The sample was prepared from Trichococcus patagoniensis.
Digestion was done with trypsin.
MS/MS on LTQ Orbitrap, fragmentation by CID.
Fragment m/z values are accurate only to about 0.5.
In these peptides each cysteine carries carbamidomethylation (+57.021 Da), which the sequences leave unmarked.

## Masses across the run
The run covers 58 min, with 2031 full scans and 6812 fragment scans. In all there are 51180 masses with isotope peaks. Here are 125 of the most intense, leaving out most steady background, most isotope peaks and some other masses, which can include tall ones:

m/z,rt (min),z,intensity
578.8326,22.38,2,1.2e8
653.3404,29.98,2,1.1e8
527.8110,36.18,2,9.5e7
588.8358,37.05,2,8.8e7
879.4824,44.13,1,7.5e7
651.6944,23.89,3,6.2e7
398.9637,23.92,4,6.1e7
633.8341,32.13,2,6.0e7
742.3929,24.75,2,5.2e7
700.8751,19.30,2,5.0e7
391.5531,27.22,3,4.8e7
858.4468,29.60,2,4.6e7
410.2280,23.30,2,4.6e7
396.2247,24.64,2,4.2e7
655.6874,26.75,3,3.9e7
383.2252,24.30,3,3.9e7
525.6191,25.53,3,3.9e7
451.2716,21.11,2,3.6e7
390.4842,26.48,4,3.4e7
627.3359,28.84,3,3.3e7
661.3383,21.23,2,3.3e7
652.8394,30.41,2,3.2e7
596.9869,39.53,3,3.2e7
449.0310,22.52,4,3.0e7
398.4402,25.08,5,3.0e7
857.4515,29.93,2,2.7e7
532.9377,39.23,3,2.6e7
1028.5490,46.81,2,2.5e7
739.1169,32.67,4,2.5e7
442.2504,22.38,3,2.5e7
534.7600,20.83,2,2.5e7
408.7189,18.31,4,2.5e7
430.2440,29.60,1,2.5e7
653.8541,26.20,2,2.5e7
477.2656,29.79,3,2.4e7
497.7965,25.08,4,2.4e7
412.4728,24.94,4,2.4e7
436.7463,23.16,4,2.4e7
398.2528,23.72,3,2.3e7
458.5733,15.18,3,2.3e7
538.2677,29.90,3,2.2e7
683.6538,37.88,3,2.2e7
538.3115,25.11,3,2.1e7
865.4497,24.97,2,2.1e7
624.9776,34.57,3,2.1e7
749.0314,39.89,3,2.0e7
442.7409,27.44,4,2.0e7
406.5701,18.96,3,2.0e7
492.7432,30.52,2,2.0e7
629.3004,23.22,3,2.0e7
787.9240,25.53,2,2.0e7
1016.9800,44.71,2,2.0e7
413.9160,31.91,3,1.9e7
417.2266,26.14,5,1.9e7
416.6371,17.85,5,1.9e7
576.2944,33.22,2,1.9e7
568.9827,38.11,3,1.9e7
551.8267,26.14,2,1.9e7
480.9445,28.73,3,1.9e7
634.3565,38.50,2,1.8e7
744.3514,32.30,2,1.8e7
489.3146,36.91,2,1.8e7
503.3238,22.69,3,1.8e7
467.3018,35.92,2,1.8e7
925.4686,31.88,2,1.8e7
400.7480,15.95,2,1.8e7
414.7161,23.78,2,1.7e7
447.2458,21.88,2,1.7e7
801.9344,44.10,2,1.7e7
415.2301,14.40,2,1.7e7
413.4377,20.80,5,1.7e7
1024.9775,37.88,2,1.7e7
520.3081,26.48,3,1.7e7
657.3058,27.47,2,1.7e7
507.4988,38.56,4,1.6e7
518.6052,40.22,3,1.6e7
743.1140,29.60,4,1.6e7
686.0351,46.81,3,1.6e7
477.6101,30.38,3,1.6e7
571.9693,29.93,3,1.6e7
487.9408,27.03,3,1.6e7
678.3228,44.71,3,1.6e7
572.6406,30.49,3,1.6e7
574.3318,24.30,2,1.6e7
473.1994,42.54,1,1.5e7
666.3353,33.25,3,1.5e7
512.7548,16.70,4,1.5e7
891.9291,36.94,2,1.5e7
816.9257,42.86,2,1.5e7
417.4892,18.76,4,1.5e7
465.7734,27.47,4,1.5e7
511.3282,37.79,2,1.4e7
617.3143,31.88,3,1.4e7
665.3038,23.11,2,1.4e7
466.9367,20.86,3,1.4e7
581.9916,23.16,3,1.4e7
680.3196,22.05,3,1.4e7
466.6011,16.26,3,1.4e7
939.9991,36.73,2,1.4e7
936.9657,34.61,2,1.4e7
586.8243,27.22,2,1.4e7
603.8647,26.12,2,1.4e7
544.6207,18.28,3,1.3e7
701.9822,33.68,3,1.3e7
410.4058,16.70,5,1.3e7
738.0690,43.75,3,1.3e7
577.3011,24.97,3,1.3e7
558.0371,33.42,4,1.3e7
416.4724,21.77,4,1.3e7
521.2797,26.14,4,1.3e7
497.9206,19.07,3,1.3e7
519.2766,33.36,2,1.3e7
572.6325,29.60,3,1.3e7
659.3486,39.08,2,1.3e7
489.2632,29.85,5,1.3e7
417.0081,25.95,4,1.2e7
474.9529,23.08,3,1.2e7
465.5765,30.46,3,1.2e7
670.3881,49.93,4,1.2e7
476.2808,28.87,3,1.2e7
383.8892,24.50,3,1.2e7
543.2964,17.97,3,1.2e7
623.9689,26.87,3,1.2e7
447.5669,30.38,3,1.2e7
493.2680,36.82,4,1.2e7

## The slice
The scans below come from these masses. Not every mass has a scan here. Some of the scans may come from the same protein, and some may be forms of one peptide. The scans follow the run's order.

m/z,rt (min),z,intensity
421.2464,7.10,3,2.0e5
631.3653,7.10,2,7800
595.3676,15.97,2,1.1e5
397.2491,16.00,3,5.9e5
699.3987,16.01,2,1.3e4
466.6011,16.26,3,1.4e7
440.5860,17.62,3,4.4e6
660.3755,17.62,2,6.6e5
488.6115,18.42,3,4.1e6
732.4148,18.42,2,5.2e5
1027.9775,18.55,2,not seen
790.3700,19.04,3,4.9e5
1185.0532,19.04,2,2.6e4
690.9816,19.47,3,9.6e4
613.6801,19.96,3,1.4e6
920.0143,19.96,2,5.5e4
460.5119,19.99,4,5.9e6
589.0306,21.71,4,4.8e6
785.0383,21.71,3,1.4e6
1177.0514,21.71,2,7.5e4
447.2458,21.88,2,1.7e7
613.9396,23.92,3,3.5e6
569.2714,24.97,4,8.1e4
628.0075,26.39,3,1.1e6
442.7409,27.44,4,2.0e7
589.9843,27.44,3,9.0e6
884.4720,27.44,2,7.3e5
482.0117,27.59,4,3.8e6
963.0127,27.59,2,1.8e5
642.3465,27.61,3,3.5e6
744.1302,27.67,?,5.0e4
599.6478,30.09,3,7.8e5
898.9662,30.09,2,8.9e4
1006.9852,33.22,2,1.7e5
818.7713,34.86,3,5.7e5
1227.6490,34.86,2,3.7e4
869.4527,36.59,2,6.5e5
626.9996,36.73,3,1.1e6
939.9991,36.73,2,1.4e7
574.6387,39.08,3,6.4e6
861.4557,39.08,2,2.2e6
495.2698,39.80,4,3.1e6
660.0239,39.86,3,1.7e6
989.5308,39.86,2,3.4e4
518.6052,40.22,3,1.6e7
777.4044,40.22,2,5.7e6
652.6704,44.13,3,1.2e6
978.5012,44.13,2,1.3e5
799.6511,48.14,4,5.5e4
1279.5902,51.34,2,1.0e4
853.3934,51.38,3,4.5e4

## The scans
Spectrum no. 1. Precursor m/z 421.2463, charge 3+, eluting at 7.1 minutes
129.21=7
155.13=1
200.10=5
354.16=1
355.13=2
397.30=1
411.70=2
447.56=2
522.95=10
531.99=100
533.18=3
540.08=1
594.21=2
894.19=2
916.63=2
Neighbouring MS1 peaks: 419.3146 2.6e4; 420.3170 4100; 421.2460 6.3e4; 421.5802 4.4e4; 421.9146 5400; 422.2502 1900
Proposed sequence: AKPATAKGQYVK
Reliability: 90%
From: Large ribosomal subunit protein uL1 (rplA, A0A2T5IJB3)
Annotation:
m/z 200.10: b2
m/z 522.95: y10-H2O(2+)
m/z 531.99: y10(2+)
m/z 540.08: b6
m/z 594.21: y5

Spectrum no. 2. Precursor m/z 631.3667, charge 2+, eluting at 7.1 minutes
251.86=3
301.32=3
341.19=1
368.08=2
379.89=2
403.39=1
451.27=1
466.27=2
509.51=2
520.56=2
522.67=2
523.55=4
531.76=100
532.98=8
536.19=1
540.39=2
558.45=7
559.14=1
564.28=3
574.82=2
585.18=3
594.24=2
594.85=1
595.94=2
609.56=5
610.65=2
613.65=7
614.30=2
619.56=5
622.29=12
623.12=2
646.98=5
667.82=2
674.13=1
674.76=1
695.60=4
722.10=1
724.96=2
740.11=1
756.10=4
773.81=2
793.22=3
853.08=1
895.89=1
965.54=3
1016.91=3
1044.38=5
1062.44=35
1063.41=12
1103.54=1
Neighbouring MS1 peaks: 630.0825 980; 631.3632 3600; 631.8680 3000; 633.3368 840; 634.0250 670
Proposed sequence: AKPATAKGQYVK
Reliability: 99%
From: Large ribosomal subunit protein uL1 (rplA, A0A2T5IJB3)
Annotation:
m/z 368.08: b4
m/z 531.76: y10(2+)
m/z 540.39: b6
m/z 622.29: prec-H2O(2+)
m/z 965.54: y9
m/z 1062.44: y10
m/z 1063.41: y10 13C

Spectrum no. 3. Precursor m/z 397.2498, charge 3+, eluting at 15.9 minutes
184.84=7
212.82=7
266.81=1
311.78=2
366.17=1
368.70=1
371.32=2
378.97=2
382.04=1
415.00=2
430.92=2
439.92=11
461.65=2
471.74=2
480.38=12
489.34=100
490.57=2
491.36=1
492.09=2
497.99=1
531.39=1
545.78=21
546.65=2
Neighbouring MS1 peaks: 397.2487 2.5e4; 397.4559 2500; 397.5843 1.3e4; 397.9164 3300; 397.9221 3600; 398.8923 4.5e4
Proposed sequence: VLVFAKGEKAK
Reliability: 99%
From: Large ribosomal subunit protein uL1 (rplA, A0A2T5IJB3)
Annotation:
m/z 430.92: y8-H2O(2+)
m/z 439.92: y8(2+)
m/z 480.38: y9-H2O(2+)
m/z 489.34: y9(2+)
m/z 545.78: y10(2+)

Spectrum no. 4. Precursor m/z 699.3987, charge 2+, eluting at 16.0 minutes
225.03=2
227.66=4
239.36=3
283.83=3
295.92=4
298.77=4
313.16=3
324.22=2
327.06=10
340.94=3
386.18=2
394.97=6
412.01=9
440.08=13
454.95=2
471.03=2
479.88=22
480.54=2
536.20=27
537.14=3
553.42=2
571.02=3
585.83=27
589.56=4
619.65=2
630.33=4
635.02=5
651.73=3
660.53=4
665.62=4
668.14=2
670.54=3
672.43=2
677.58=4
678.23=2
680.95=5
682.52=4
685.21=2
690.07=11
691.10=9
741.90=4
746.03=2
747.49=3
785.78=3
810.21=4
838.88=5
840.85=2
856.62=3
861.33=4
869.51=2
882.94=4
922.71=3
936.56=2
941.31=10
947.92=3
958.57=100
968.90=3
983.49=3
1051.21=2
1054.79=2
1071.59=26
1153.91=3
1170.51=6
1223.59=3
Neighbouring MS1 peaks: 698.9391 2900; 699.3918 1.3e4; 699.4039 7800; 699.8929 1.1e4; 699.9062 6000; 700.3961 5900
Proposed sequence: GAVVLPNGTGKTQR
Reliability: 99%
From: Large ribosomal subunit protein uL1 (rplA, A0A2T5IJB3)
Annotation:
m/z 327.06: b4
m/z 386.18: y3-H2O
m/z 412.01: a5
m/z 440.08: b5
m/z 479.88: y9(2+)
m/z 536.20: y10(2+)
m/z 585.83: y11(2+)
m/z 861.33: y8
m/z 941.31: y9-NH3
m/z 958.57: y9
m/z 1071.59: y10
m/z 1170.51: y11
m/z 1223.59: b13

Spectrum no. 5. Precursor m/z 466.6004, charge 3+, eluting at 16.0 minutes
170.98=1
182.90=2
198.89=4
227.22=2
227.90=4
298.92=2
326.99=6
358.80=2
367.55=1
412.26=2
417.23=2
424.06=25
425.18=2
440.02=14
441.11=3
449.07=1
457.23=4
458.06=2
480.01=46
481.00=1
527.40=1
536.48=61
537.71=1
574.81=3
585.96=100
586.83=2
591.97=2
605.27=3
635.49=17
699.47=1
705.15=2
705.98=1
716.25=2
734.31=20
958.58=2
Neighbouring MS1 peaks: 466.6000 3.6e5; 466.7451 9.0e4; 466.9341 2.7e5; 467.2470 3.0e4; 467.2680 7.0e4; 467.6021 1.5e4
The same neutral mass as scan 4, at another charge and at about the same time. Recurring here: scan 4's b4, b5, y9(2+), y10(2+) and y11(2+).
Proposed sequence: GAVVLPNGTGKTQR
Reliability: 90%
From: Large ribosomal subunit protein uL1 (rplA, A0A2T5IJB3)
Annotation:
m/z 227.90: b3
m/z 326.99: b4
m/z 424.06: y12(3+)
m/z 440.02: b5
m/z 441.11: b5 13C
m/z 480.01: y9(2+)
m/z 536.48: y10(2+)
m/z 585.96: y11(2+)
m/z 635.49: y12(2+)

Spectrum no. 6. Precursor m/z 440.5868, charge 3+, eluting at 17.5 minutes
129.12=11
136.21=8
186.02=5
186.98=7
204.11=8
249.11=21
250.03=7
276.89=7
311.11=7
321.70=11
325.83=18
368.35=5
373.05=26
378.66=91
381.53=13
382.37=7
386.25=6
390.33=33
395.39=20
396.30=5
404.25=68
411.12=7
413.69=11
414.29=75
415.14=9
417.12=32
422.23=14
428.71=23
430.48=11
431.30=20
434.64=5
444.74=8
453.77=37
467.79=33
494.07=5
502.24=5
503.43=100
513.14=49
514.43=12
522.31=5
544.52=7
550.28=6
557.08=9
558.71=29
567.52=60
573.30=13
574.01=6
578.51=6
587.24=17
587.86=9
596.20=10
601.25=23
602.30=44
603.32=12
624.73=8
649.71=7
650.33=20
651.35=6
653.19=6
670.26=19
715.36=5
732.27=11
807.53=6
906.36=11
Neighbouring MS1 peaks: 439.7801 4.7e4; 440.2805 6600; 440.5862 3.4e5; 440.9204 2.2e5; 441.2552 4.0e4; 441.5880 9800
Proposed sequence: ADKAGNIHVPIGK
Reliability: 99%
From: Large ribosomal subunit protein uL1 (rplA, A0A2T5IJB3)
Annotation:
m/z 129.12: y1-H2O
m/z 186.02: y2-H2O
m/z 186.98: b2
m/z 204.11: y2
m/z 325.83: y6(2+)
m/z 378.66: y11(3+)
m/z 386.25: b4
m/z 395.39: b8-H2O(2+)
m/z 404.25: b8(2+)
m/z 414.29: y4
m/z 415.14: y4 13C
m/z 417.12: y12(3+)
m/z 434.64: prec-H2O(3+)
m/z 444.74: b9-H2O(2+)
m/z 453.77: b9(2+)
m/z 467.79: y9(2+)
m/z 502.24: b10(2+)
m/z 503.43: y10(2+)
m/z 513.14: y5
m/z 557.08: b6
m/z 558.71: b11(2+)
m/z 567.52: y11(2+)
m/z 587.24: b12(2+)
m/z 624.73: y12(2+)
m/z 650.33: y6
m/z 651.35: y6 13C
m/z 670.26: b7
m/z 807.53: b8
m/z 906.36: b9

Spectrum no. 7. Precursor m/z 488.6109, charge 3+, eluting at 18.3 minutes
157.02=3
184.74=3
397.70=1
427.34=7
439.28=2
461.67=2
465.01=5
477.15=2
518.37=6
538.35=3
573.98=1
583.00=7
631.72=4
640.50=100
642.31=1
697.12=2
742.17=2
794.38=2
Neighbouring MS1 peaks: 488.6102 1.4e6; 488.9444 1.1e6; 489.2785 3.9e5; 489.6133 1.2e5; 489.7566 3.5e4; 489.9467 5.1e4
Proposed sequence: AIDEIKAGKVTYR
Reliability: 99%
From: Large ribosomal subunit protein uL1 (rplA, A0A2T5IJB3)
Annotation:
m/z 427.34: y11(3+)
m/z 439.28: y3
m/z 465.01: y12(3+)
m/z 518.37: y9(2+)
m/z 538.35: y4
m/z 583.00: y10(2+)
m/z 640.50: y11(2+)
m/z 794.38: y7

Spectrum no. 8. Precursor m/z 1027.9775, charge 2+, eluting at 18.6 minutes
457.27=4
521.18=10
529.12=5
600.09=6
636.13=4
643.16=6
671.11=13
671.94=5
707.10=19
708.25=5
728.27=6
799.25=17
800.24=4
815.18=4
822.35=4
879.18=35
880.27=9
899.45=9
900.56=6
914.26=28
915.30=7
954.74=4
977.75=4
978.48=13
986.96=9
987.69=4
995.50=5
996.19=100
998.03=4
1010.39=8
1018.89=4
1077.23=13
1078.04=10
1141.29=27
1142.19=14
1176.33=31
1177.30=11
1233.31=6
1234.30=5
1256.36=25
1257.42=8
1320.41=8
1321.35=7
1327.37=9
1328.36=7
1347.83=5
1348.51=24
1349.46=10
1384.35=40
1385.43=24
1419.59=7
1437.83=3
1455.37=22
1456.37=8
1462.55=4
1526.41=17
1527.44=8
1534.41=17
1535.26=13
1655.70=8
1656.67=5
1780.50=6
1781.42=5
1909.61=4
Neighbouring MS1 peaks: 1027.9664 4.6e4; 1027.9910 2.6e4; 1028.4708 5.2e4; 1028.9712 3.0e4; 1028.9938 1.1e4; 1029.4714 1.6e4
Proposed sequence: AKEAEAAGADYVGDADM(+15.99)VQK
Reliability: 99%
From: Large ribosomal subunit protein uL1 (rplA, A0A2T5IJB3)
Annotation:
m/z 521.18: y4
m/z 529.12: b5
m/z 600.09: b6
m/z 636.13: y5
m/z 643.16: a7
m/z 671.11: b7
m/z 671.94: b7 13C
m/z 707.10: y6
m/z 708.25: y6 13C
m/z 799.25: b9
m/z 800.24: b9 13C
m/z 822.35: y7
m/z 879.18: y8
m/z 880.27: y8 13C
m/z 914.26: b10
m/z 915.30: b10 13C
m/z 954.74: b19(2+)
m/z 1018.89: prec-H2O(2+)
m/z 1077.23: b11
m/z 1078.04: b11 13C
m/z 1141.29: y10
m/z 1142.19: y10 13C
m/z 1176.33: b12
m/z 1177.30: b12 13C
m/z 1233.31: b13
m/z 1234.30: b13 13C
m/z 1256.36: y11
m/z 1257.42: y11 13C
m/z 1320.41: a14
m/z 1327.37: y12
m/z 1328.36: y12 13C
m/z 1348.51: b14
m/z 1349.46: b14 13C
m/z 1384.35: y13
m/z 1385.43: y13 13C
m/z 1419.59: b15
m/z 1455.37: y14
m/z 1456.37: y14 13C
m/z 1526.41: y15
m/z 1527.44: y15 13C
m/z 1534.41: b16
m/z 1535.26: b16 13C
m/z 1780.50: b18
m/z 1781.42: b18 13C

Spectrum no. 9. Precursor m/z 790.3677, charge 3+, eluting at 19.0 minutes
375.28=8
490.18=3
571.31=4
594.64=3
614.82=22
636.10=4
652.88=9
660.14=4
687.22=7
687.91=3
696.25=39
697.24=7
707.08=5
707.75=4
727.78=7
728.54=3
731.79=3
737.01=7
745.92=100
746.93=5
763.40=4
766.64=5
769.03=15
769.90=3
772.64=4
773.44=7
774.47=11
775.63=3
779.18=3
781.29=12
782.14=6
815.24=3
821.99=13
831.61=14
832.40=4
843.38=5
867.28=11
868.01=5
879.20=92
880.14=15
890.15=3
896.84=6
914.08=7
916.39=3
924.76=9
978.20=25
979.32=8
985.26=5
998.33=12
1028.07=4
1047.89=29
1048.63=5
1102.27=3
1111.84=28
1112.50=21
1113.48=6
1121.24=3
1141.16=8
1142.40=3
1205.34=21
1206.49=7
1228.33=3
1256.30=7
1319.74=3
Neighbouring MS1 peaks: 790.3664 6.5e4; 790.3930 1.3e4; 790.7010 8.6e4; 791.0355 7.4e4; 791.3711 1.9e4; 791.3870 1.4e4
Against scan 8, the neutral mass is about 314.14 Da heavier. Shared peaks include that scan's y5, y6, y8, y10 and y11. Shifted by that mass, divided by the ion's charge: scan 8's b7 to 985.26 (b10 here), b10 to 1228.33 (b13 here), b19(2+) to 1111.84 (b22(2+) here).
Proposed sequence: GEKAKEAEAAGADYVGDADM(+15.99)VQK
Reliability: 99%
From: Large ribosomal subunit protein uL1 (rplA, A0A2T5IJB3)
Annotation:
m/z 614.82: b13(2+)
m/z 636.10: y5
m/z 696.25: b14(2+)
m/z 707.08: y6
m/z 745.92: b15(2+)
m/z 774.47: b16(2+)
m/z 815.24: a8
m/z 831.61: b17(2+)
m/z 867.28: b18(2+)
m/z 879.20: y8
m/z 880.14: y8 13C
m/z 924.76: b19(2+)
m/z 978.20: y9
m/z 979.32: y9 13C
m/z 985.26: b10
m/z 998.33: b20(2+)
m/z 1047.89: b21(2+)
m/z 1111.84: b22(2+)
m/z 1141.16: y10
m/z 1228.33: b13
m/z 1256.30: y11

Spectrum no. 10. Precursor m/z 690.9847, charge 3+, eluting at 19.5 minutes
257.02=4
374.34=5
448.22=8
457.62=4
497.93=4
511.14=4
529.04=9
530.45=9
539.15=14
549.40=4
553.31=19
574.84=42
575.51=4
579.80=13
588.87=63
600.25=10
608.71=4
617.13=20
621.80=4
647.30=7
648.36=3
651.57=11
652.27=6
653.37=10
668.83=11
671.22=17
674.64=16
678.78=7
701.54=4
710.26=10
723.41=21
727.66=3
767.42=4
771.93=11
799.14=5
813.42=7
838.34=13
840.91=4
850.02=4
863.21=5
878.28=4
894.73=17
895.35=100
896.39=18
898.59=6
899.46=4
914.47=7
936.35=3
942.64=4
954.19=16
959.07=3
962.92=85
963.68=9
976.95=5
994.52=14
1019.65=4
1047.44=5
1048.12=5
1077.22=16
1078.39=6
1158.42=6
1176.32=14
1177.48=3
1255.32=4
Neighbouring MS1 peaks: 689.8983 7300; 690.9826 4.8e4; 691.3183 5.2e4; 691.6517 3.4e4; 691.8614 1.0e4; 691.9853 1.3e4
Compared with scan 8, this peptide measures about 15.99 Da heavier. Shared peaks include that scan's b5, b6, b7, b10, b11 and b12. Moved by the same mass, divided by the ion's charge: that scan's b19(2+) to 962.92, y5 to 652.27, y6 to 723.41, y7 to 838.34, y8 to 895.35.
Proposed sequence: AKEAEAAGADYVGDADM(+31.99)VQK
Reliability: 85%
From: Large ribosomal subunit protein uL1 (rplA, A0A2T5IJB3)
Annotation:
m/z 257.02: y2-H2O
m/z 374.34: y3
m/z 448.22: y8(2+)
m/z 457.62: b10(2+)
m/z 511.14: b5-H2O
m/z 529.04: b5
m/z 530.45: b11-H2O(2+)
m/z 539.15: b11(2+)
m/z 588.87: b12(2+)
m/z 600.25: b6
m/z 617.13: b13(2+)
m/z 652.27: y5
m/z 653.37: b7-H2O
m/z 671.22: b7
m/z 674.64: b14(2+)
m/z 710.26: b15(2+) or b8-H2O
m/z 723.41: y6
m/z 771.93: y15(2+)
m/z 838.34: y7
m/z 878.28: y8-NH3
m/z 895.35: y8
m/z 896.39: y8 13C
m/z 914.47: b10
m/z 936.35: y18(2+)
m/z 962.92: b19(2+)
m/z 994.52: y9
m/z 1077.22: b11
m/z 1078.39: b11 13C
m/z 1176.32: b12
m/z 1177.48: b12 13C

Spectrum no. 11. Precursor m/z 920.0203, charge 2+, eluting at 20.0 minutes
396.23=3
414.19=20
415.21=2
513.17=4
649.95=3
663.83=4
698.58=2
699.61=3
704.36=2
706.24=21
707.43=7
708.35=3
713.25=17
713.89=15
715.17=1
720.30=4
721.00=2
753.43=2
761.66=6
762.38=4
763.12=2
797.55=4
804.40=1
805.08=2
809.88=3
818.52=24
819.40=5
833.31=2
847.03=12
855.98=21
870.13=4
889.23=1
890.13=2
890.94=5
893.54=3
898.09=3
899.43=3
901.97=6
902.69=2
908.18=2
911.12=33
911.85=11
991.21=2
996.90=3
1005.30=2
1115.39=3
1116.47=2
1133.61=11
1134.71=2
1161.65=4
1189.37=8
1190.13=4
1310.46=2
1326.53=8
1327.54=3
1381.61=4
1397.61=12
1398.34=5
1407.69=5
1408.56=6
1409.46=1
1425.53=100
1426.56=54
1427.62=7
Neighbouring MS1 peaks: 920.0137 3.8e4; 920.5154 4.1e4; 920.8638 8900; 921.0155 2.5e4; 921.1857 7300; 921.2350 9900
Relative to scan 6, the neutral mass is about 519.29 Da heavier. Shared peaks include that scan's y4 and y5. Moved by the same mass, divided by the ion's charge: that scan's b2 to 706.24 (b6 here), b7 to 1189.37 (b11 here), b8 to 1326.53 (b12 here), b9 to 1425.53 (b13 here), b9(2+) to 713.25 (b13(2+) here).
Proposed sequence: VTYRADKAGNIHVPIGK
Reliability: 99%
From: Large ribosomal subunit protein uL1 (rplA, A0A2T5IJB3)
Annotation:
m/z 396.23: y4-H2O
m/z 414.19: y4
m/z 415.21: y4 13C
m/z 513.17: y5
m/z 706.24: b6
m/z 707.43: b6 13C
m/z 713.25: b13(2+)
m/z 818.52: b15(2+)
m/z 847.03: b16(2+)
m/z 911.12: prec-H2O(2+)
m/z 911.85: prec-NH3(2+)
m/z 1133.61: y11
m/z 1134.71: y11 13C
m/z 1189.37: b11
m/z 1326.53: b12
m/z 1327.54: b12 13C
m/z 1397.61: a13
m/z 1407.69: b13-H2O
m/z 1408.56: b13-NH3
m/z 1409.46: b13-NH3 13C
m/z 1425.53: b13
m/z 1426.56: b13 13C

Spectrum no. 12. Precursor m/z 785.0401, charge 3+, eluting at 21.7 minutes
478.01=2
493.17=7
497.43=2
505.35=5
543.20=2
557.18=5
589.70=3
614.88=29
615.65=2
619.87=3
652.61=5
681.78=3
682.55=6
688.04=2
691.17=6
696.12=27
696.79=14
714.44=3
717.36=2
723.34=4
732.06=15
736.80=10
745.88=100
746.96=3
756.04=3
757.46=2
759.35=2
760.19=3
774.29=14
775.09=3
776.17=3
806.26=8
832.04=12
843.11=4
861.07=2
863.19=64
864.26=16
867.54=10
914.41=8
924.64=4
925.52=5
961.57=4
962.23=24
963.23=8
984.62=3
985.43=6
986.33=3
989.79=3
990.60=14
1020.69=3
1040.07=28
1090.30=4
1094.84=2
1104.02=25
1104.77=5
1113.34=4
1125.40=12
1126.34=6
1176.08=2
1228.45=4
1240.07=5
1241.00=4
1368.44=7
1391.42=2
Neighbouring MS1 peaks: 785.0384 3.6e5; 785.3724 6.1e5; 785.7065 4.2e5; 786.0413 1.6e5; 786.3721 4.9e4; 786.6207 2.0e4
Against scan 9, the neutral mass is about 15.98 Da lighter. The peaks in common include scan 9's b10, b13, b13(2+), b15(2+), b16(2+), b17(2+) and b18(2+). Shifted by that mass, divided by the ion's charge: that scan's b20(2+) to 990.60, b21(2+) to 1040.07, b22(2+) to 1104.02, y6 to 691.17, y8 to 863.19.
Proposed sequence: GEKAKEAEAAGADYVGDADMVQK
Reliability: 99%
From: Large ribosomal subunit protein uL1 (rplA, A0A2T5IJB3)
Annotation:
m/z 493.17: b10(2+)
m/z 505.35: y4
m/z 557.18: b12(2+)
m/z 614.88: b13(2+)
m/z 691.17: y6
m/z 696.79: b14(2+)
m/z 714.44: b7
m/z 736.80: b15-H2O(2+)
m/z 745.88: b15(2+)
m/z 774.29: b16(2+)
m/z 806.26: y7
m/z 832.04: b17(2+)
m/z 863.19: y8
m/z 864.26: y8 13C
m/z 867.54: b18(2+)
m/z 914.41: b9
m/z 962.23: y9
m/z 963.23: y9 13C
m/z 985.43: b10
m/z 986.33: b10 13C
m/z 990.60: b20(2+)
m/z 1040.07: b21(2+)
m/z 1104.02: b22(2+)
m/z 1113.34: b12
m/z 1125.40: y10
m/z 1126.34: y10 13C
m/z 1228.45: b13
m/z 1368.44: y13
m/z 1391.42: b14

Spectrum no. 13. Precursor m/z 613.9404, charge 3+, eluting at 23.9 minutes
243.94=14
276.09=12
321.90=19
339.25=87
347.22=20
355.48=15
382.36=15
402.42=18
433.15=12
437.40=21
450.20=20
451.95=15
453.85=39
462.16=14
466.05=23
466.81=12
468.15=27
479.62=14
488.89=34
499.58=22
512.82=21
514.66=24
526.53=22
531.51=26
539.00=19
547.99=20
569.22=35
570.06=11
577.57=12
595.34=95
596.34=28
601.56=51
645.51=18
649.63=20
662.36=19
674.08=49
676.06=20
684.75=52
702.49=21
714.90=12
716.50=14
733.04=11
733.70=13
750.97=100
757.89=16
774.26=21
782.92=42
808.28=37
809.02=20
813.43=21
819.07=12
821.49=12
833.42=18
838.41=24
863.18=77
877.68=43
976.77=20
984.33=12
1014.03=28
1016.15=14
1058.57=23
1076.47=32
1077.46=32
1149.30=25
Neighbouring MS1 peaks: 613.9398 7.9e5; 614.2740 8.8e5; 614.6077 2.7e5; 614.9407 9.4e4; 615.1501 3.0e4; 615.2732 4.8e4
Proposed sequence: EAEAAGADYVGDADMVQK
Reliability: 60%
From: Large ribosomal subunit protein uL1 (rplA, A0A2T5IJB3), if the peptide is right
Annotation:
m/z 684.75: y13(2+)
m/z 733.70: b15(2+)
m/z 838.41: b17-H2O(2+)
m/z 863.18: y8
m/z 1149.30: b12

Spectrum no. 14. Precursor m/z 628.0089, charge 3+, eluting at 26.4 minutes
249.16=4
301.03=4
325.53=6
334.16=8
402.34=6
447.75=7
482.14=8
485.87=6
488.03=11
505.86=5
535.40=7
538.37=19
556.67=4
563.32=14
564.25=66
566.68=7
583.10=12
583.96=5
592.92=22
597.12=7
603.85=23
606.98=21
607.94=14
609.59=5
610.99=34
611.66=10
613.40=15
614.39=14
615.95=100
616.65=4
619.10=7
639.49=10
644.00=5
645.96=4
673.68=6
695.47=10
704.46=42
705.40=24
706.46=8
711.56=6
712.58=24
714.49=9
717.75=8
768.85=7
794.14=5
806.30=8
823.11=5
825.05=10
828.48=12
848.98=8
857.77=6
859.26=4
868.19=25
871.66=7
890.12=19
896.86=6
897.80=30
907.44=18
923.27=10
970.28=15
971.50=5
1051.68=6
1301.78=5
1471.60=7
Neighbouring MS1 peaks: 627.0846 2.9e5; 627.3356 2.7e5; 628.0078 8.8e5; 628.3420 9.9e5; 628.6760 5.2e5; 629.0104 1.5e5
Proposed sequence: GQYVKNVSVTTTFGPGVK
Reliability: 90%
From: Large ribosomal subunit protein uL1 (rplA, A0A2T5IJB3)
Annotation:
m/z 488.03: b9(2+)
m/z 597.12: y12(2+)
m/z 704.46: b13-H2O(2+)
m/z 717.75: y14(2+)
m/z 806.30: y8
m/z 848.98: y16(2+)
m/z 868.19: b17(2+)
m/z 907.44: y9

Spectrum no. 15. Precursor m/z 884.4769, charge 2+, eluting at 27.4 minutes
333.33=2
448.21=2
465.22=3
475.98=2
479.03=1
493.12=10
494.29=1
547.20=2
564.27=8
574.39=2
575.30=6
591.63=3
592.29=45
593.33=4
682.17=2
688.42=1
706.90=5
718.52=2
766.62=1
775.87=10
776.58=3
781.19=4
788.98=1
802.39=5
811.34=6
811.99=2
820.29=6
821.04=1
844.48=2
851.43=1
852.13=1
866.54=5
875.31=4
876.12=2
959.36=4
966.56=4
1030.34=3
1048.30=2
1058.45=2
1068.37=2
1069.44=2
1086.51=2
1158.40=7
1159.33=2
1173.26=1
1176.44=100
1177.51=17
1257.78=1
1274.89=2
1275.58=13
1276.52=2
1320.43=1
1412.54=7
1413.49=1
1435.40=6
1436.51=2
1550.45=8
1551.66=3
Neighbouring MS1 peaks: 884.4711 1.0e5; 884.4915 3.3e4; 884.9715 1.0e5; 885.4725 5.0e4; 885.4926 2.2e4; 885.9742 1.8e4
Proposed sequence: AGNIHVPIGKVSFDDAK
Reliability: 99%
From: Large ribosomal subunit protein uL1 (rplA, A0A2T5IJB3)
Annotation:
m/z 465.22: a5
m/z 493.12: b5
m/z 494.29: b5 13C
m/z 564.27: a6
m/z 575.30: b6-NH3
m/z 592.29: b6
m/z 593.33: b6 13C
m/z 682.17: y6
m/z 706.90: y13(2+)
m/z 775.87: b15(2+)
m/z 781.19: y7
m/z 802.39: b8
m/z 820.29: y15(2+)
m/z 875.31: prec-H2O(2+)
m/z 959.36: a10
m/z 966.56: y9
m/z 1086.51: b11
m/z 1158.40: y11-H2O
m/z 1159.33: y11-H2O 13C
m/z 1176.44: y11
m/z 1177.51: y11 13C
m/z 1275.58: y12
m/z 1276.52: y12 13C
m/z 1412.54: y13
m/z 1413.49: y13 13C
m/z 1435.40: b14
m/z 1436.51: b14 13C
m/z 1550.45: b15

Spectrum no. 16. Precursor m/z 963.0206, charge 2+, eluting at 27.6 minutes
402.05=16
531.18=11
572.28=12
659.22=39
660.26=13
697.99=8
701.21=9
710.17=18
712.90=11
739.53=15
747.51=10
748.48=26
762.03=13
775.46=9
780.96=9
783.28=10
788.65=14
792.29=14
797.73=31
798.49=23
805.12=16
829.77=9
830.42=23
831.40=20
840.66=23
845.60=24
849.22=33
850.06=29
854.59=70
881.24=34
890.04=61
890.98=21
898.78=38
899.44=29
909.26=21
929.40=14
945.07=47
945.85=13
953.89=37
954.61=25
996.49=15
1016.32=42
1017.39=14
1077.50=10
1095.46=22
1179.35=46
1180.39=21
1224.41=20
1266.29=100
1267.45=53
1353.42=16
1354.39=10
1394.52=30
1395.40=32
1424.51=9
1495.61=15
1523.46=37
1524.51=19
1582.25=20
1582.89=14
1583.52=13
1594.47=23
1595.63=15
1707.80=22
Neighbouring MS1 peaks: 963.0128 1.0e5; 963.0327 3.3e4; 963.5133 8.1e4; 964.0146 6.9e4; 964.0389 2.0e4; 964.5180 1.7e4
Proposed sequence: KVDSTKSYSVEEAVALAK
Reliability: 99%
From: Large ribosomal subunit protein uL1 (rplA, A0A2T5IJB3)
Annotation:
m/z 402.05: y4
m/z 531.18: b5
m/z 572.28: y6
m/z 659.22: b6
m/z 660.26: b6 13C
m/z 697.99: y13(2+)
m/z 701.21: y7
m/z 748.48: y14(2+)
m/z 797.73: b15(2+)
m/z 830.42: y8
m/z 849.22: y16(2+)
m/z 854.59: b16(2+)
m/z 890.04: b17(2+) or y17-H2O(2+)
m/z 898.78: y17(2+)
m/z 909.26: b8
m/z 929.40: y9
m/z 953.89: prec-H2O(2+)
m/z 954.61: prec-NH3(2+)
m/z 1016.32: y10
m/z 1017.39: y10 13C
m/z 1095.46: b10
m/z 1179.35: y11
m/z 1180.39: y11 13C
m/z 1224.41: b11
m/z 1266.29: y12
m/z 1267.45: y12 13C
m/z 1353.42: b12
m/z 1354.39: b12 13C
m/z 1394.52: y13
m/z 1395.40: y13 13C
m/z 1424.51: b13
m/z 1495.61: y14
m/z 1523.46: b14
m/z 1524.51: b14 13C
m/z 1594.47: b15
m/z 1595.63: b15 13C
m/z 1707.80: b16

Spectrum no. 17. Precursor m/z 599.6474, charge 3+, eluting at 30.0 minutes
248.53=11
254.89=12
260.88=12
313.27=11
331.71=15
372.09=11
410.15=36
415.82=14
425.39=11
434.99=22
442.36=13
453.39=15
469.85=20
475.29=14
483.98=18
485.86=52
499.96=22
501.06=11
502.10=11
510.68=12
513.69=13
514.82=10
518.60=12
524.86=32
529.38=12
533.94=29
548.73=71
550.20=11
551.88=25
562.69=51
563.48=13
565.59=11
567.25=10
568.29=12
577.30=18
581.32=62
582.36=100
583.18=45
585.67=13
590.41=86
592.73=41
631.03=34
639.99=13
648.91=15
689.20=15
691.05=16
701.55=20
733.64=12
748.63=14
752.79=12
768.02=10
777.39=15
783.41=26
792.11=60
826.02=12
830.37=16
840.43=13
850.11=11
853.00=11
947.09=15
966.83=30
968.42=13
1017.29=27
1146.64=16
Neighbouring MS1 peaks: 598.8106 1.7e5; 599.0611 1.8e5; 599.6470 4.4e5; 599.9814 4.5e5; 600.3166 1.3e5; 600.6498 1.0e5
Relative to scan 16, this peptide measures about 128.11 Da lighter. Shared peaks include that scan's y7, y8 and y14(2+).
Proposed sequence: VDSTKSYSVEEAVALAK
Reliability: 99%
From: Large ribosomal subunit protein uL1 (rplA, A0A2T5IJB3)
Annotation:
m/z 313.27: y3-H2O
m/z 415.82: y8(2+)
m/z 434.99: b8(2+)
m/z 548.73: b10(2+)
m/z 590.41: y11(2+)
m/z 639.99: b12-H2O(2+)
m/z 648.91: b12(2+)
m/z 701.55: y7
m/z 748.63: y14(2+)
m/z 792.11: y15(2+)
m/z 826.02: b16(2+)
m/z 830.37: y8

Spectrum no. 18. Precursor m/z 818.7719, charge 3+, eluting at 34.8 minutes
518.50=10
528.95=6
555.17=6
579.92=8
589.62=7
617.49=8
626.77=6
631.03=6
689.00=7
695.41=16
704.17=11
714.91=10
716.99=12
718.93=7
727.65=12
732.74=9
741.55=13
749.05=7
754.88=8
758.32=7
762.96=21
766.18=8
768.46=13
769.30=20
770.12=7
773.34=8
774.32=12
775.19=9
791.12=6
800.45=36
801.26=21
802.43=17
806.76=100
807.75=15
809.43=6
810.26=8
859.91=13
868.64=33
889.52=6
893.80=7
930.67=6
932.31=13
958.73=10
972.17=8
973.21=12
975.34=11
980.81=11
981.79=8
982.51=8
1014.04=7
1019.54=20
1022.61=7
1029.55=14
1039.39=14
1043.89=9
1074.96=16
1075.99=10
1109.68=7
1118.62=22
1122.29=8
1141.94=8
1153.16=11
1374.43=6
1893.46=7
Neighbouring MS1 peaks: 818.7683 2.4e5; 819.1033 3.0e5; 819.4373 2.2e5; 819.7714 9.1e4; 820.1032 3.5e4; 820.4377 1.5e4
Proposed sequence: GQYVKNVSVTTTFGPGVKVDASSL
Reliability: 90%
From: Large ribosomal subunit protein uL1 (rplA, A0A2T5IJB3)
Annotation:
m/z 579.92: y12-H2O(2+)
m/z 589.62: b11(2+)
m/z 810.26: b16-H2O(2+) or b16-NH3(2+)
m/z 859.91: b17-NH3(2+) or b17-H2O(2+)
m/z 868.64: b17(2+)
m/z 932.31: b18(2+)
m/z 973.21: b19-H2O(2+)
m/z 975.34: b9
m/z 982.51: b19(2+)
m/z 1029.55: y11
m/z 1039.39: b20(2+)
m/z 1074.96: b21(2+)
m/z 1109.68: b22-H2O(2+)
m/z 1118.62: b22(2+)
m/z 1153.16: b23-H2O(2+)

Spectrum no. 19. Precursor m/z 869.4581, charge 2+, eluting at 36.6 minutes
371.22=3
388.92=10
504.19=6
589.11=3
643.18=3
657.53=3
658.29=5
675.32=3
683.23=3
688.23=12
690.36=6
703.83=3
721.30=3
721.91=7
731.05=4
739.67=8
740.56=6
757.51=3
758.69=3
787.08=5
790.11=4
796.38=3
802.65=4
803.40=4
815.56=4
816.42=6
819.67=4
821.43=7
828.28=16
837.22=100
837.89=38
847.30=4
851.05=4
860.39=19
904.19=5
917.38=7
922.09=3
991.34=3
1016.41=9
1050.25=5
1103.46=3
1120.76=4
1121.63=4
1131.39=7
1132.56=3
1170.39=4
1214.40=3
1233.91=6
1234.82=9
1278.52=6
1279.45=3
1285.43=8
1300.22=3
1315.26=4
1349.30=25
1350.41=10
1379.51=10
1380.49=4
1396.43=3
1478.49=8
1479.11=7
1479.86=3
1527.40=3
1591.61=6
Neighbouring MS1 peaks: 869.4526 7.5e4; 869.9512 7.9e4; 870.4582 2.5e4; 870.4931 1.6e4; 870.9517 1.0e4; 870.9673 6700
Proposed sequence: TGTVTM(+15.99)DVTKAIDEIK
Reliability: 99%
From: Large ribosomal subunit protein uL1 (rplA, A0A2T5IJB3)
Annotation:
m/z 371.22: y3-H2O
m/z 388.92: y3
m/z 504.19: y4
m/z 589.11: b6-H2O
m/z 688.23: y6
m/z 690.36: y12(2+)
m/z 739.67: y13(2+) or b14(2+)
m/z 816.42: y7
m/z 860.39: prec-H2O(2+)
m/z 904.19: b9-H2O
m/z 917.38: y8
m/z 922.09: b9
m/z 1016.41: y9
m/z 1050.25: b10
m/z 1103.46: b11-H2O
m/z 1131.39: y10
m/z 1132.56: y10 13C
m/z 1278.52: y11
m/z 1279.45: y11 13C
m/z 1349.30: b13
m/z 1350.41: b13 13C
m/z 1379.51: y12
m/z 1380.49: y12 13C
m/z 1591.61: b15

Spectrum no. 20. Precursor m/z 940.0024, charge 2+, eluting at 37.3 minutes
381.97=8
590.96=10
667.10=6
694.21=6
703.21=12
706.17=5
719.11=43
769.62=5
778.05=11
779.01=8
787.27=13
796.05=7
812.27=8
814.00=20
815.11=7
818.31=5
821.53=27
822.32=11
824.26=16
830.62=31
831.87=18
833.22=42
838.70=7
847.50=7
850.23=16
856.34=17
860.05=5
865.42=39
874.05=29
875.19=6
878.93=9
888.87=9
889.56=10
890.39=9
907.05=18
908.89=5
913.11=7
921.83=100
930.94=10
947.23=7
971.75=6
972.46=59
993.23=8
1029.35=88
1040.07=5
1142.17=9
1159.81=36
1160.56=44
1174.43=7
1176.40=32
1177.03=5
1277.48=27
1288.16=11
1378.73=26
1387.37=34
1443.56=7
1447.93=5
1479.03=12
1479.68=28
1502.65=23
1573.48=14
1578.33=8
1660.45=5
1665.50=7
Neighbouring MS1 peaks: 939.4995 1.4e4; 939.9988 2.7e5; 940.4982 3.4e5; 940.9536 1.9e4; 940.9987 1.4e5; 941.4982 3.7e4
Relative to scan 18, the neutral mass is about 575.30 Da lighter. The peaks in common include that scan's y11. Shifted by that mass, divided by the ion's charge: scan 18's b21(2+) to 787.27 (b16(2+) here), b22(2+) to 830.62 (b17(2+) here).
Proposed sequence: NVSVTTTFGPGVKVDASSL
Reliability: 99%
From: Large ribosomal subunit protein uL1 (rplA, A0A2T5IJB3)
Annotation:
m/z 381.97: b4-H2O
m/z 590.96: y6
m/z 694.21: b14(2+)
m/z 703.21: b7
m/z 719.11: y7
m/z 787.27: b16(2+)
m/z 818.31: y8
m/z 824.26: y17-H2O(2+)
m/z 830.62: b17(2+)
m/z 833.22: y17(2+) or b8-NH3
m/z 850.23: b8
m/z 907.05: b9
m/z 930.94: prec-H2O(2+)
m/z 972.46: y10
m/z 1029.35: y11
m/z 1160.56: b12
m/z 1176.40: y12
m/z 1277.48: y13
m/z 1378.73: y14
m/z 1387.37: b14
m/z 1479.68: y15
m/z 1502.65: b15
m/z 1573.48: b16
m/z 1660.45: b17
m/z 1665.50: y17

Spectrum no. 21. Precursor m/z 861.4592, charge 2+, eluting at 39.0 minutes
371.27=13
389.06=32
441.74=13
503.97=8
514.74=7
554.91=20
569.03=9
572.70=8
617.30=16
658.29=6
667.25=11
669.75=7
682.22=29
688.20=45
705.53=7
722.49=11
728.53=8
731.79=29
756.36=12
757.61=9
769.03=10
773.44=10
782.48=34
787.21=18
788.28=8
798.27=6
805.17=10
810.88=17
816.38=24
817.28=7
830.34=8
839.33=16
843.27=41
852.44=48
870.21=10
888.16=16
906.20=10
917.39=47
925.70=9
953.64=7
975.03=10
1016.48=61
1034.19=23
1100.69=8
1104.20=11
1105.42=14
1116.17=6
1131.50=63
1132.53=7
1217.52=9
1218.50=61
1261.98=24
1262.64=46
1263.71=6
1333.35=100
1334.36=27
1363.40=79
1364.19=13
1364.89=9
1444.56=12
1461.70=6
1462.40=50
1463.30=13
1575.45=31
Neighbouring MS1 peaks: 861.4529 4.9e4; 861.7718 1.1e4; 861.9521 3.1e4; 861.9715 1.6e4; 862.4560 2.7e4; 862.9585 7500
Compared with scan 19, this peptide measures about 16.00 Da lighter. Shared peaks include that scan's y3, y4, y6, y7, y8, y9 and y10. Moved by the same mass: scan 19's b9 to 906.20, b10 to 1034.19, b13 to 1333.35, b15 to 1575.45, y11 to 1262.64.
Proposed sequence: TGTVTMDVTKAIDEIK
Reliability: 99%
From: Large ribosomal subunit protein uL1 (rplA, A0A2T5IJB3)
Annotation:
m/z 389.06: y3
m/z 503.97: y4
m/z 617.30: y5
m/z 658.29: b13-H2O(2+)
m/z 667.25: b13(2+)
m/z 682.22: y12(2+)
m/z 688.20: y6
m/z 731.79: y13(2+) or b14(2+)
m/z 773.44: y14-H2O(2+)
m/z 782.48: y14(2+)
m/z 787.21: b8-H2O
m/z 788.28: b8-H2O 13C
m/z 798.27: y7-H2O
m/z 805.17: b8
m/z 810.88: y15(2+)
m/z 816.38: y7
m/z 817.28: y7 13C
m/z 852.44: prec-H2O(2+)
m/z 888.16: b9-H2O
m/z 906.20: b9
m/z 917.39: y8
m/z 1016.48: y9
m/z 1034.19: b10
m/z 1105.42: b11
m/z 1131.50: y10
m/z 1132.53: y10 13C
m/z 1218.50: b12
m/z 1262.64: y11
m/z 1263.71: y11 13C
m/z 1333.35: b13
m/z 1334.36: b13 13C
m/z 1363.40: y12
m/z 1444.56: b14-H2O or y13-H2O
m/z 1462.40: b14 or y13
m/z 1575.45: b15

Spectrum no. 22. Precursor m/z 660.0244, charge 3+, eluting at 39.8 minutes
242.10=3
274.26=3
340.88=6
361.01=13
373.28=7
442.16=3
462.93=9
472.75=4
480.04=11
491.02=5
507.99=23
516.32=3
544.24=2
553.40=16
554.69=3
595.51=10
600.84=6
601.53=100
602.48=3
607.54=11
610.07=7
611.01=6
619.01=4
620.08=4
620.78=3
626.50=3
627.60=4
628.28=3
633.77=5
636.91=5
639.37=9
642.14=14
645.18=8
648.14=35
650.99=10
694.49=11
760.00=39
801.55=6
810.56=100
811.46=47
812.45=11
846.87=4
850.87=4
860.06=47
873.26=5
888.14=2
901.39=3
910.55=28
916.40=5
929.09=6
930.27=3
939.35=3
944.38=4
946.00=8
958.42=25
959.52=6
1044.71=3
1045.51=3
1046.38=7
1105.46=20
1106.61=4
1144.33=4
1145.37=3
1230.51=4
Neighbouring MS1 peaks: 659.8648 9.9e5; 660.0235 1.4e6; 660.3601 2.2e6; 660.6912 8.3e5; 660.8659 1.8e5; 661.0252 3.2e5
Compared with scan 21, the neutral mass is about 256.15 Da heavier. Recurring here: that scan's b11. Moved by the same mass, divided by the ion's charge: that scan's y3 to 645.18 (y6 here), y5 to 873.26 (y8 here), y6 to 944.38 (y9 here), y12(2+) to 810.56 (y15(2+) here), y14(2+) to 910.55 (y17(2+) here).
Proposed sequence: TGTVTMDVTKAIDEIKAGK
Reliability: 99%
From: Large ribosomal subunit protein uL1 (rplA, A0A2T5IJB3)
Annotation:
m/z 442.16: b5-H2O
m/z 472.75: y9(2+)
m/z 516.32: y5
m/z 553.40: b11(2+)
m/z 607.54: y17(3+)
m/z 636.91: y12(2+)
m/z 645.18: y6
m/z 694.49: y13(2+)
m/z 760.00: y14(2+)
m/z 810.56: y15(2+)
m/z 860.06: y16(2+)
m/z 873.26: y8
m/z 910.55: y17(2+)
m/z 916.40: b18(2+)
m/z 944.38: y9
m/z 1105.46: b11
m/z 1106.61: b11 13C

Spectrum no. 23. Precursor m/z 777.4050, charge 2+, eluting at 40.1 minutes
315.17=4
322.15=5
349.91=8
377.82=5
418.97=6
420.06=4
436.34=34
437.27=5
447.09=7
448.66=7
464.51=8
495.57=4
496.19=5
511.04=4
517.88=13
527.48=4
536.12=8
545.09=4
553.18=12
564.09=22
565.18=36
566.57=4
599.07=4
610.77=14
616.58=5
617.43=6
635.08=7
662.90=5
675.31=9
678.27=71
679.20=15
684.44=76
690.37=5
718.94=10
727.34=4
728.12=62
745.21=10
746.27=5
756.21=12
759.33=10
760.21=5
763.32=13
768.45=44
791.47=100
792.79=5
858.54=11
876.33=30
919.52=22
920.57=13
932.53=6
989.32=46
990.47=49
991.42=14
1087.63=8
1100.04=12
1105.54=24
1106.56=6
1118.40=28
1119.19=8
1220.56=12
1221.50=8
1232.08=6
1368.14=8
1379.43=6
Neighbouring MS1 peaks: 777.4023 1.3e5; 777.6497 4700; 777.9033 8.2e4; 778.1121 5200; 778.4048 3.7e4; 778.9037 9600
Proposed sequence: VSFDDAKLLENFR
Reliability: 99%
From: Large ribosomal subunit protein uL1 (rplA, A0A2T5IJB3)
Annotation:
m/z 322.15: y2
m/z 436.34: y3
m/z 437.27: y3 13C
m/z 536.12: a5
m/z 553.18: y9(2+)
m/z 564.09: b5
m/z 565.18: y4
m/z 610.77: y10(2+)
m/z 635.08: b6
m/z 675.31: y11-H2O(2+)
m/z 678.27: y5
m/z 679.20: y5 13C
m/z 684.44: y11(2+)
m/z 718.94: y12-H2O(2+)
m/z 728.12: y12(2+)
m/z 745.21: b7-H2O
m/z 763.32: b7
m/z 768.45: prec-H2O(2+)
m/z 791.47: y6
m/z 876.33: b8
m/z 919.52: y7
m/z 920.57: y7 13C
m/z 989.32: b9
m/z 990.47: y8
m/z 991.42: y8 13C
m/z 1087.63: y9-H2O
m/z 1105.54: y9
m/z 1106.56: y9 13C
m/z 1118.40: b10
m/z 1220.56: y10
m/z 1221.50: y10 13C

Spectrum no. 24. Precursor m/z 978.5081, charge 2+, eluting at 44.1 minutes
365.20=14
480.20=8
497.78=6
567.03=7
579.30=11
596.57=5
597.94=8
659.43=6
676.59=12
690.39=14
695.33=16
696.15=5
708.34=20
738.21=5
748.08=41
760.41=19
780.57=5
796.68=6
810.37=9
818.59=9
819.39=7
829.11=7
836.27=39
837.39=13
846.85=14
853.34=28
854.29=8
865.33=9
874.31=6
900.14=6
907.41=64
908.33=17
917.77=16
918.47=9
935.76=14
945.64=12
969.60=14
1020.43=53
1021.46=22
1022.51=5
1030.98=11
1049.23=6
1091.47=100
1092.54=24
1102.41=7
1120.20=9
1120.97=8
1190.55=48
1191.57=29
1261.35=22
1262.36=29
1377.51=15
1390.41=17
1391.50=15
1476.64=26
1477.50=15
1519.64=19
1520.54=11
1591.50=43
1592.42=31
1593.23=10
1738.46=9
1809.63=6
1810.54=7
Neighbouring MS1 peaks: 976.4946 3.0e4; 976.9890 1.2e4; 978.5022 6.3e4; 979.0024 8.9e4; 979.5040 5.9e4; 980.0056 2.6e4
Proposed sequence: SYSVEEAVALAKEVDFAK
Reliability: 99%
From: Large ribosomal subunit protein uL1 (rplA, A0A2T5IJB3)
Annotation:
m/z 365.20: y3
m/z 480.20: y4
m/z 579.30: y5
m/z 708.34: y6
m/z 738.21: a7
m/z 748.08: b7-H2O
m/z 760.41: y14(2+)
m/z 836.27: y7
m/z 837.39: y7 13C
m/z 853.34: y16(2+)
m/z 865.33: b8
m/z 907.41: y8
m/z 908.33: y8 13C
m/z 969.60: prec-H2O(2+)
m/z 1020.43: y9
m/z 1021.46: y9 13C
m/z 1091.47: y10
m/z 1092.54: y10 13C
m/z 1102.41: b11-H2O
m/z 1190.55: y11
m/z 1191.57: y11 13C
m/z 1377.51: b13
m/z 1476.64: b14
m/z 1477.50: b14 13C
m/z 1519.64: y14
m/z 1520.54: y14 13C
m/z 1591.50: b15
m/z 1592.42: b15 13C
m/z 1809.63: b17
m/z 1810.54: b17 13C

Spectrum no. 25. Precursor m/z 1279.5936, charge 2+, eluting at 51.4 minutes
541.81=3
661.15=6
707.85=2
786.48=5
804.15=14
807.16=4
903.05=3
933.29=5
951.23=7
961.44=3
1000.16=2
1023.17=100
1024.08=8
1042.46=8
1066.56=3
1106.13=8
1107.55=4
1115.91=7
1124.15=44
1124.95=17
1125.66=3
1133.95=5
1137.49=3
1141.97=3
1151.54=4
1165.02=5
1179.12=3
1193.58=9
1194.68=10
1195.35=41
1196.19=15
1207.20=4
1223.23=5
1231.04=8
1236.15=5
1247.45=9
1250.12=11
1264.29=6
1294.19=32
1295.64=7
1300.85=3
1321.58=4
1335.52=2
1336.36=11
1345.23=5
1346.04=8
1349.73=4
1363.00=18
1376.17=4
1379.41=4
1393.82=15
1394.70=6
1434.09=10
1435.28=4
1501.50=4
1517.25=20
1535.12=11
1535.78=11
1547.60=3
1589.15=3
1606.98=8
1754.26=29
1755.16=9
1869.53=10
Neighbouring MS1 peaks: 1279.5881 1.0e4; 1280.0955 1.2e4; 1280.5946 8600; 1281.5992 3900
Proposed sequence: IQGGWFDFDVVVATPDM(+15.99)M(+15.99)GEVGR
Reliability: 99%
From: Large ribosomal subunit protein uL1 (rplA, A0A2T5IJB3)
Annotation:
m/z 661.15: a6
m/z 804.15: b7
m/z 933.29: b8-H2O
m/z 951.23: b8
m/z 1023.17: y9
m/z 1024.08: y9 13C
m/z 1124.15: y10
m/z 1137.49: a10
m/z 1195.35: y11
m/z 1196.19: y11 13C
m/z 1247.45: b11-NH3
m/z 1264.29: b11
m/z 1294.19: y12
m/z 1335.52: a12
m/z 1535.78: b14
m/z 1869.53: y17

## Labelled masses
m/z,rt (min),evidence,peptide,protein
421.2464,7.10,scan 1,AKPATAKGQYVK,rplA
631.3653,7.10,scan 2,AKPATAKGQYVK,rplA
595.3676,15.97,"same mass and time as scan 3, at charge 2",VLVFAKGEKAK,rplA
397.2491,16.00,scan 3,VLVFAKGEKAK,rplA
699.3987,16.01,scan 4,GAVVLPNGTGKTQR,rplA
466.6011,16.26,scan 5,GAVVLPNGTGKTQR,rplA
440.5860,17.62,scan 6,ADKAGNIHVPIGK,rplA
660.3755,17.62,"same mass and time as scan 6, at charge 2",ADKAGNIHVPIGK,rplA
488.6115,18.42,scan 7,AIDEIKAGKVTYR,rplA
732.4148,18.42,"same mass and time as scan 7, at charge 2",AIDEIKAGKVTYR,rplA
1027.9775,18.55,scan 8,AKEAEAAGADYVGDADM(+15.99)VQK,rplA
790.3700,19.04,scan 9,GEKAKEAEAAGADYVGDADM(+15.99)VQK,rplA
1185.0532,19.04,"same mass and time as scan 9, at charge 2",GEKAKEAEAAGADYVGDADM(+15.99)VQK,rplA
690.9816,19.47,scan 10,AKEAEAAGADYVGDADM(+31.99)VQK,rplA
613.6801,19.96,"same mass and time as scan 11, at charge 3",VTYRADKAGNIHVPIGK,rplA
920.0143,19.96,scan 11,VTYRADKAGNIHVPIGK,rplA
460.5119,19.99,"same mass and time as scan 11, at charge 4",VTYRADKAGNIHVPIGK,rplA
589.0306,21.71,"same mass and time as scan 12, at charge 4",GEKAKEAEAAGADYVGDADMVQK,rplA
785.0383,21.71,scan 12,GEKAKEAEAAGADYVGDADMVQK,rplA
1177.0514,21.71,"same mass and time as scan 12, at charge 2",GEKAKEAEAAGADYVGDADMVQK,rplA
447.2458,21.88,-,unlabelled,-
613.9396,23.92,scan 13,EAEAAGADYVGDADMVQK (uncertain),"rplA, if the peptide is right"
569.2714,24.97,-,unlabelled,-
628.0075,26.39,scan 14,GQYVKNVSVTTTFGPGVK,rplA
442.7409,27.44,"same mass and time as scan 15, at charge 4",AGNIHVPIGKVSFDDAK,rplA
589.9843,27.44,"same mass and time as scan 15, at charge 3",AGNIHVPIGKVSFDDAK,rplA
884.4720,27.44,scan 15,AGNIHVPIGKVSFDDAK,rplA
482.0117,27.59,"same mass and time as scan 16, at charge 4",KVDSTKSYSVEEAVALAK,rplA
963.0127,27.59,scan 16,KVDSTKSYSVEEAVALAK,rplA
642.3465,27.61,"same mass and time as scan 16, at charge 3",KVDSTKSYSVEEAVALAK,rplA
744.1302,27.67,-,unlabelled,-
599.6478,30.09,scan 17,VDSTKSYSVEEAVALAK,rplA
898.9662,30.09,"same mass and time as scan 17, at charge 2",VDSTKSYSVEEAVALAK,rplA
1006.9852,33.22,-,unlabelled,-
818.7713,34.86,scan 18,GQYVKNVSVTTTFGPGVKVDASSL,rplA
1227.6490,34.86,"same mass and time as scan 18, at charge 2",GQYVKNVSVTTTFGPGVKVDASSL,rplA
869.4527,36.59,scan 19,TGTVTM(+15.99)DVTKAIDEIK,rplA
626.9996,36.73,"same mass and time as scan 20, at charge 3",NVSVTTTFGPGVKVDASSL,rplA
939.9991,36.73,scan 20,NVSVTTTFGPGVKVDASSL,rplA
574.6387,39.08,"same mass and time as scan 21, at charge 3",TGTVTMDVTKAIDEIK,rplA
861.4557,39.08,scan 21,TGTVTMDVTKAIDEIK,rplA
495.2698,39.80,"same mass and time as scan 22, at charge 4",TGTVTMDVTKAIDEIKAGK,rplA
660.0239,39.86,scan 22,TGTVTMDVTKAIDEIKAGK,rplA
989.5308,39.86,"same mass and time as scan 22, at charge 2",TGTVTMDVTKAIDEIKAGK,rplA
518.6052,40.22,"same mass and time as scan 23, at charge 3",VSFDDAKLLENFR,rplA
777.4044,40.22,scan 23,VSFDDAKLLENFR,rplA
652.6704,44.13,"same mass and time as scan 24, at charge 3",SYSVEEAVALAKEVDFAK,rplA
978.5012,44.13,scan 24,SYSVEEAVALAKEVDFAK,rplA
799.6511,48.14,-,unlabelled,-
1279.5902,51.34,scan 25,IQGGWFDFDVVVATPDM(+15.99)M(+15.99)GEVGR,rplA
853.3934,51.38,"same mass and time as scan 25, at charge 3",IQGGWFDFDVVVATPDM(+15.99)M(+15.99)GEVGR,rplA

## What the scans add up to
- Scans 1, 2, 3, 4, 5, 6, 7, 8, 9, 10, 11, 12, 14, 15, 16, 17, 18, 19, 20, 21, 22, 23, 24 and 25: 19 peptides of Large ribosomal subunit protein uL1 (rplA, A0A2T5IJB3). These scans cover residues 14-37, 61-126, 142-190 and 199-229 of its 229 residues. Scan 13 may belong here too.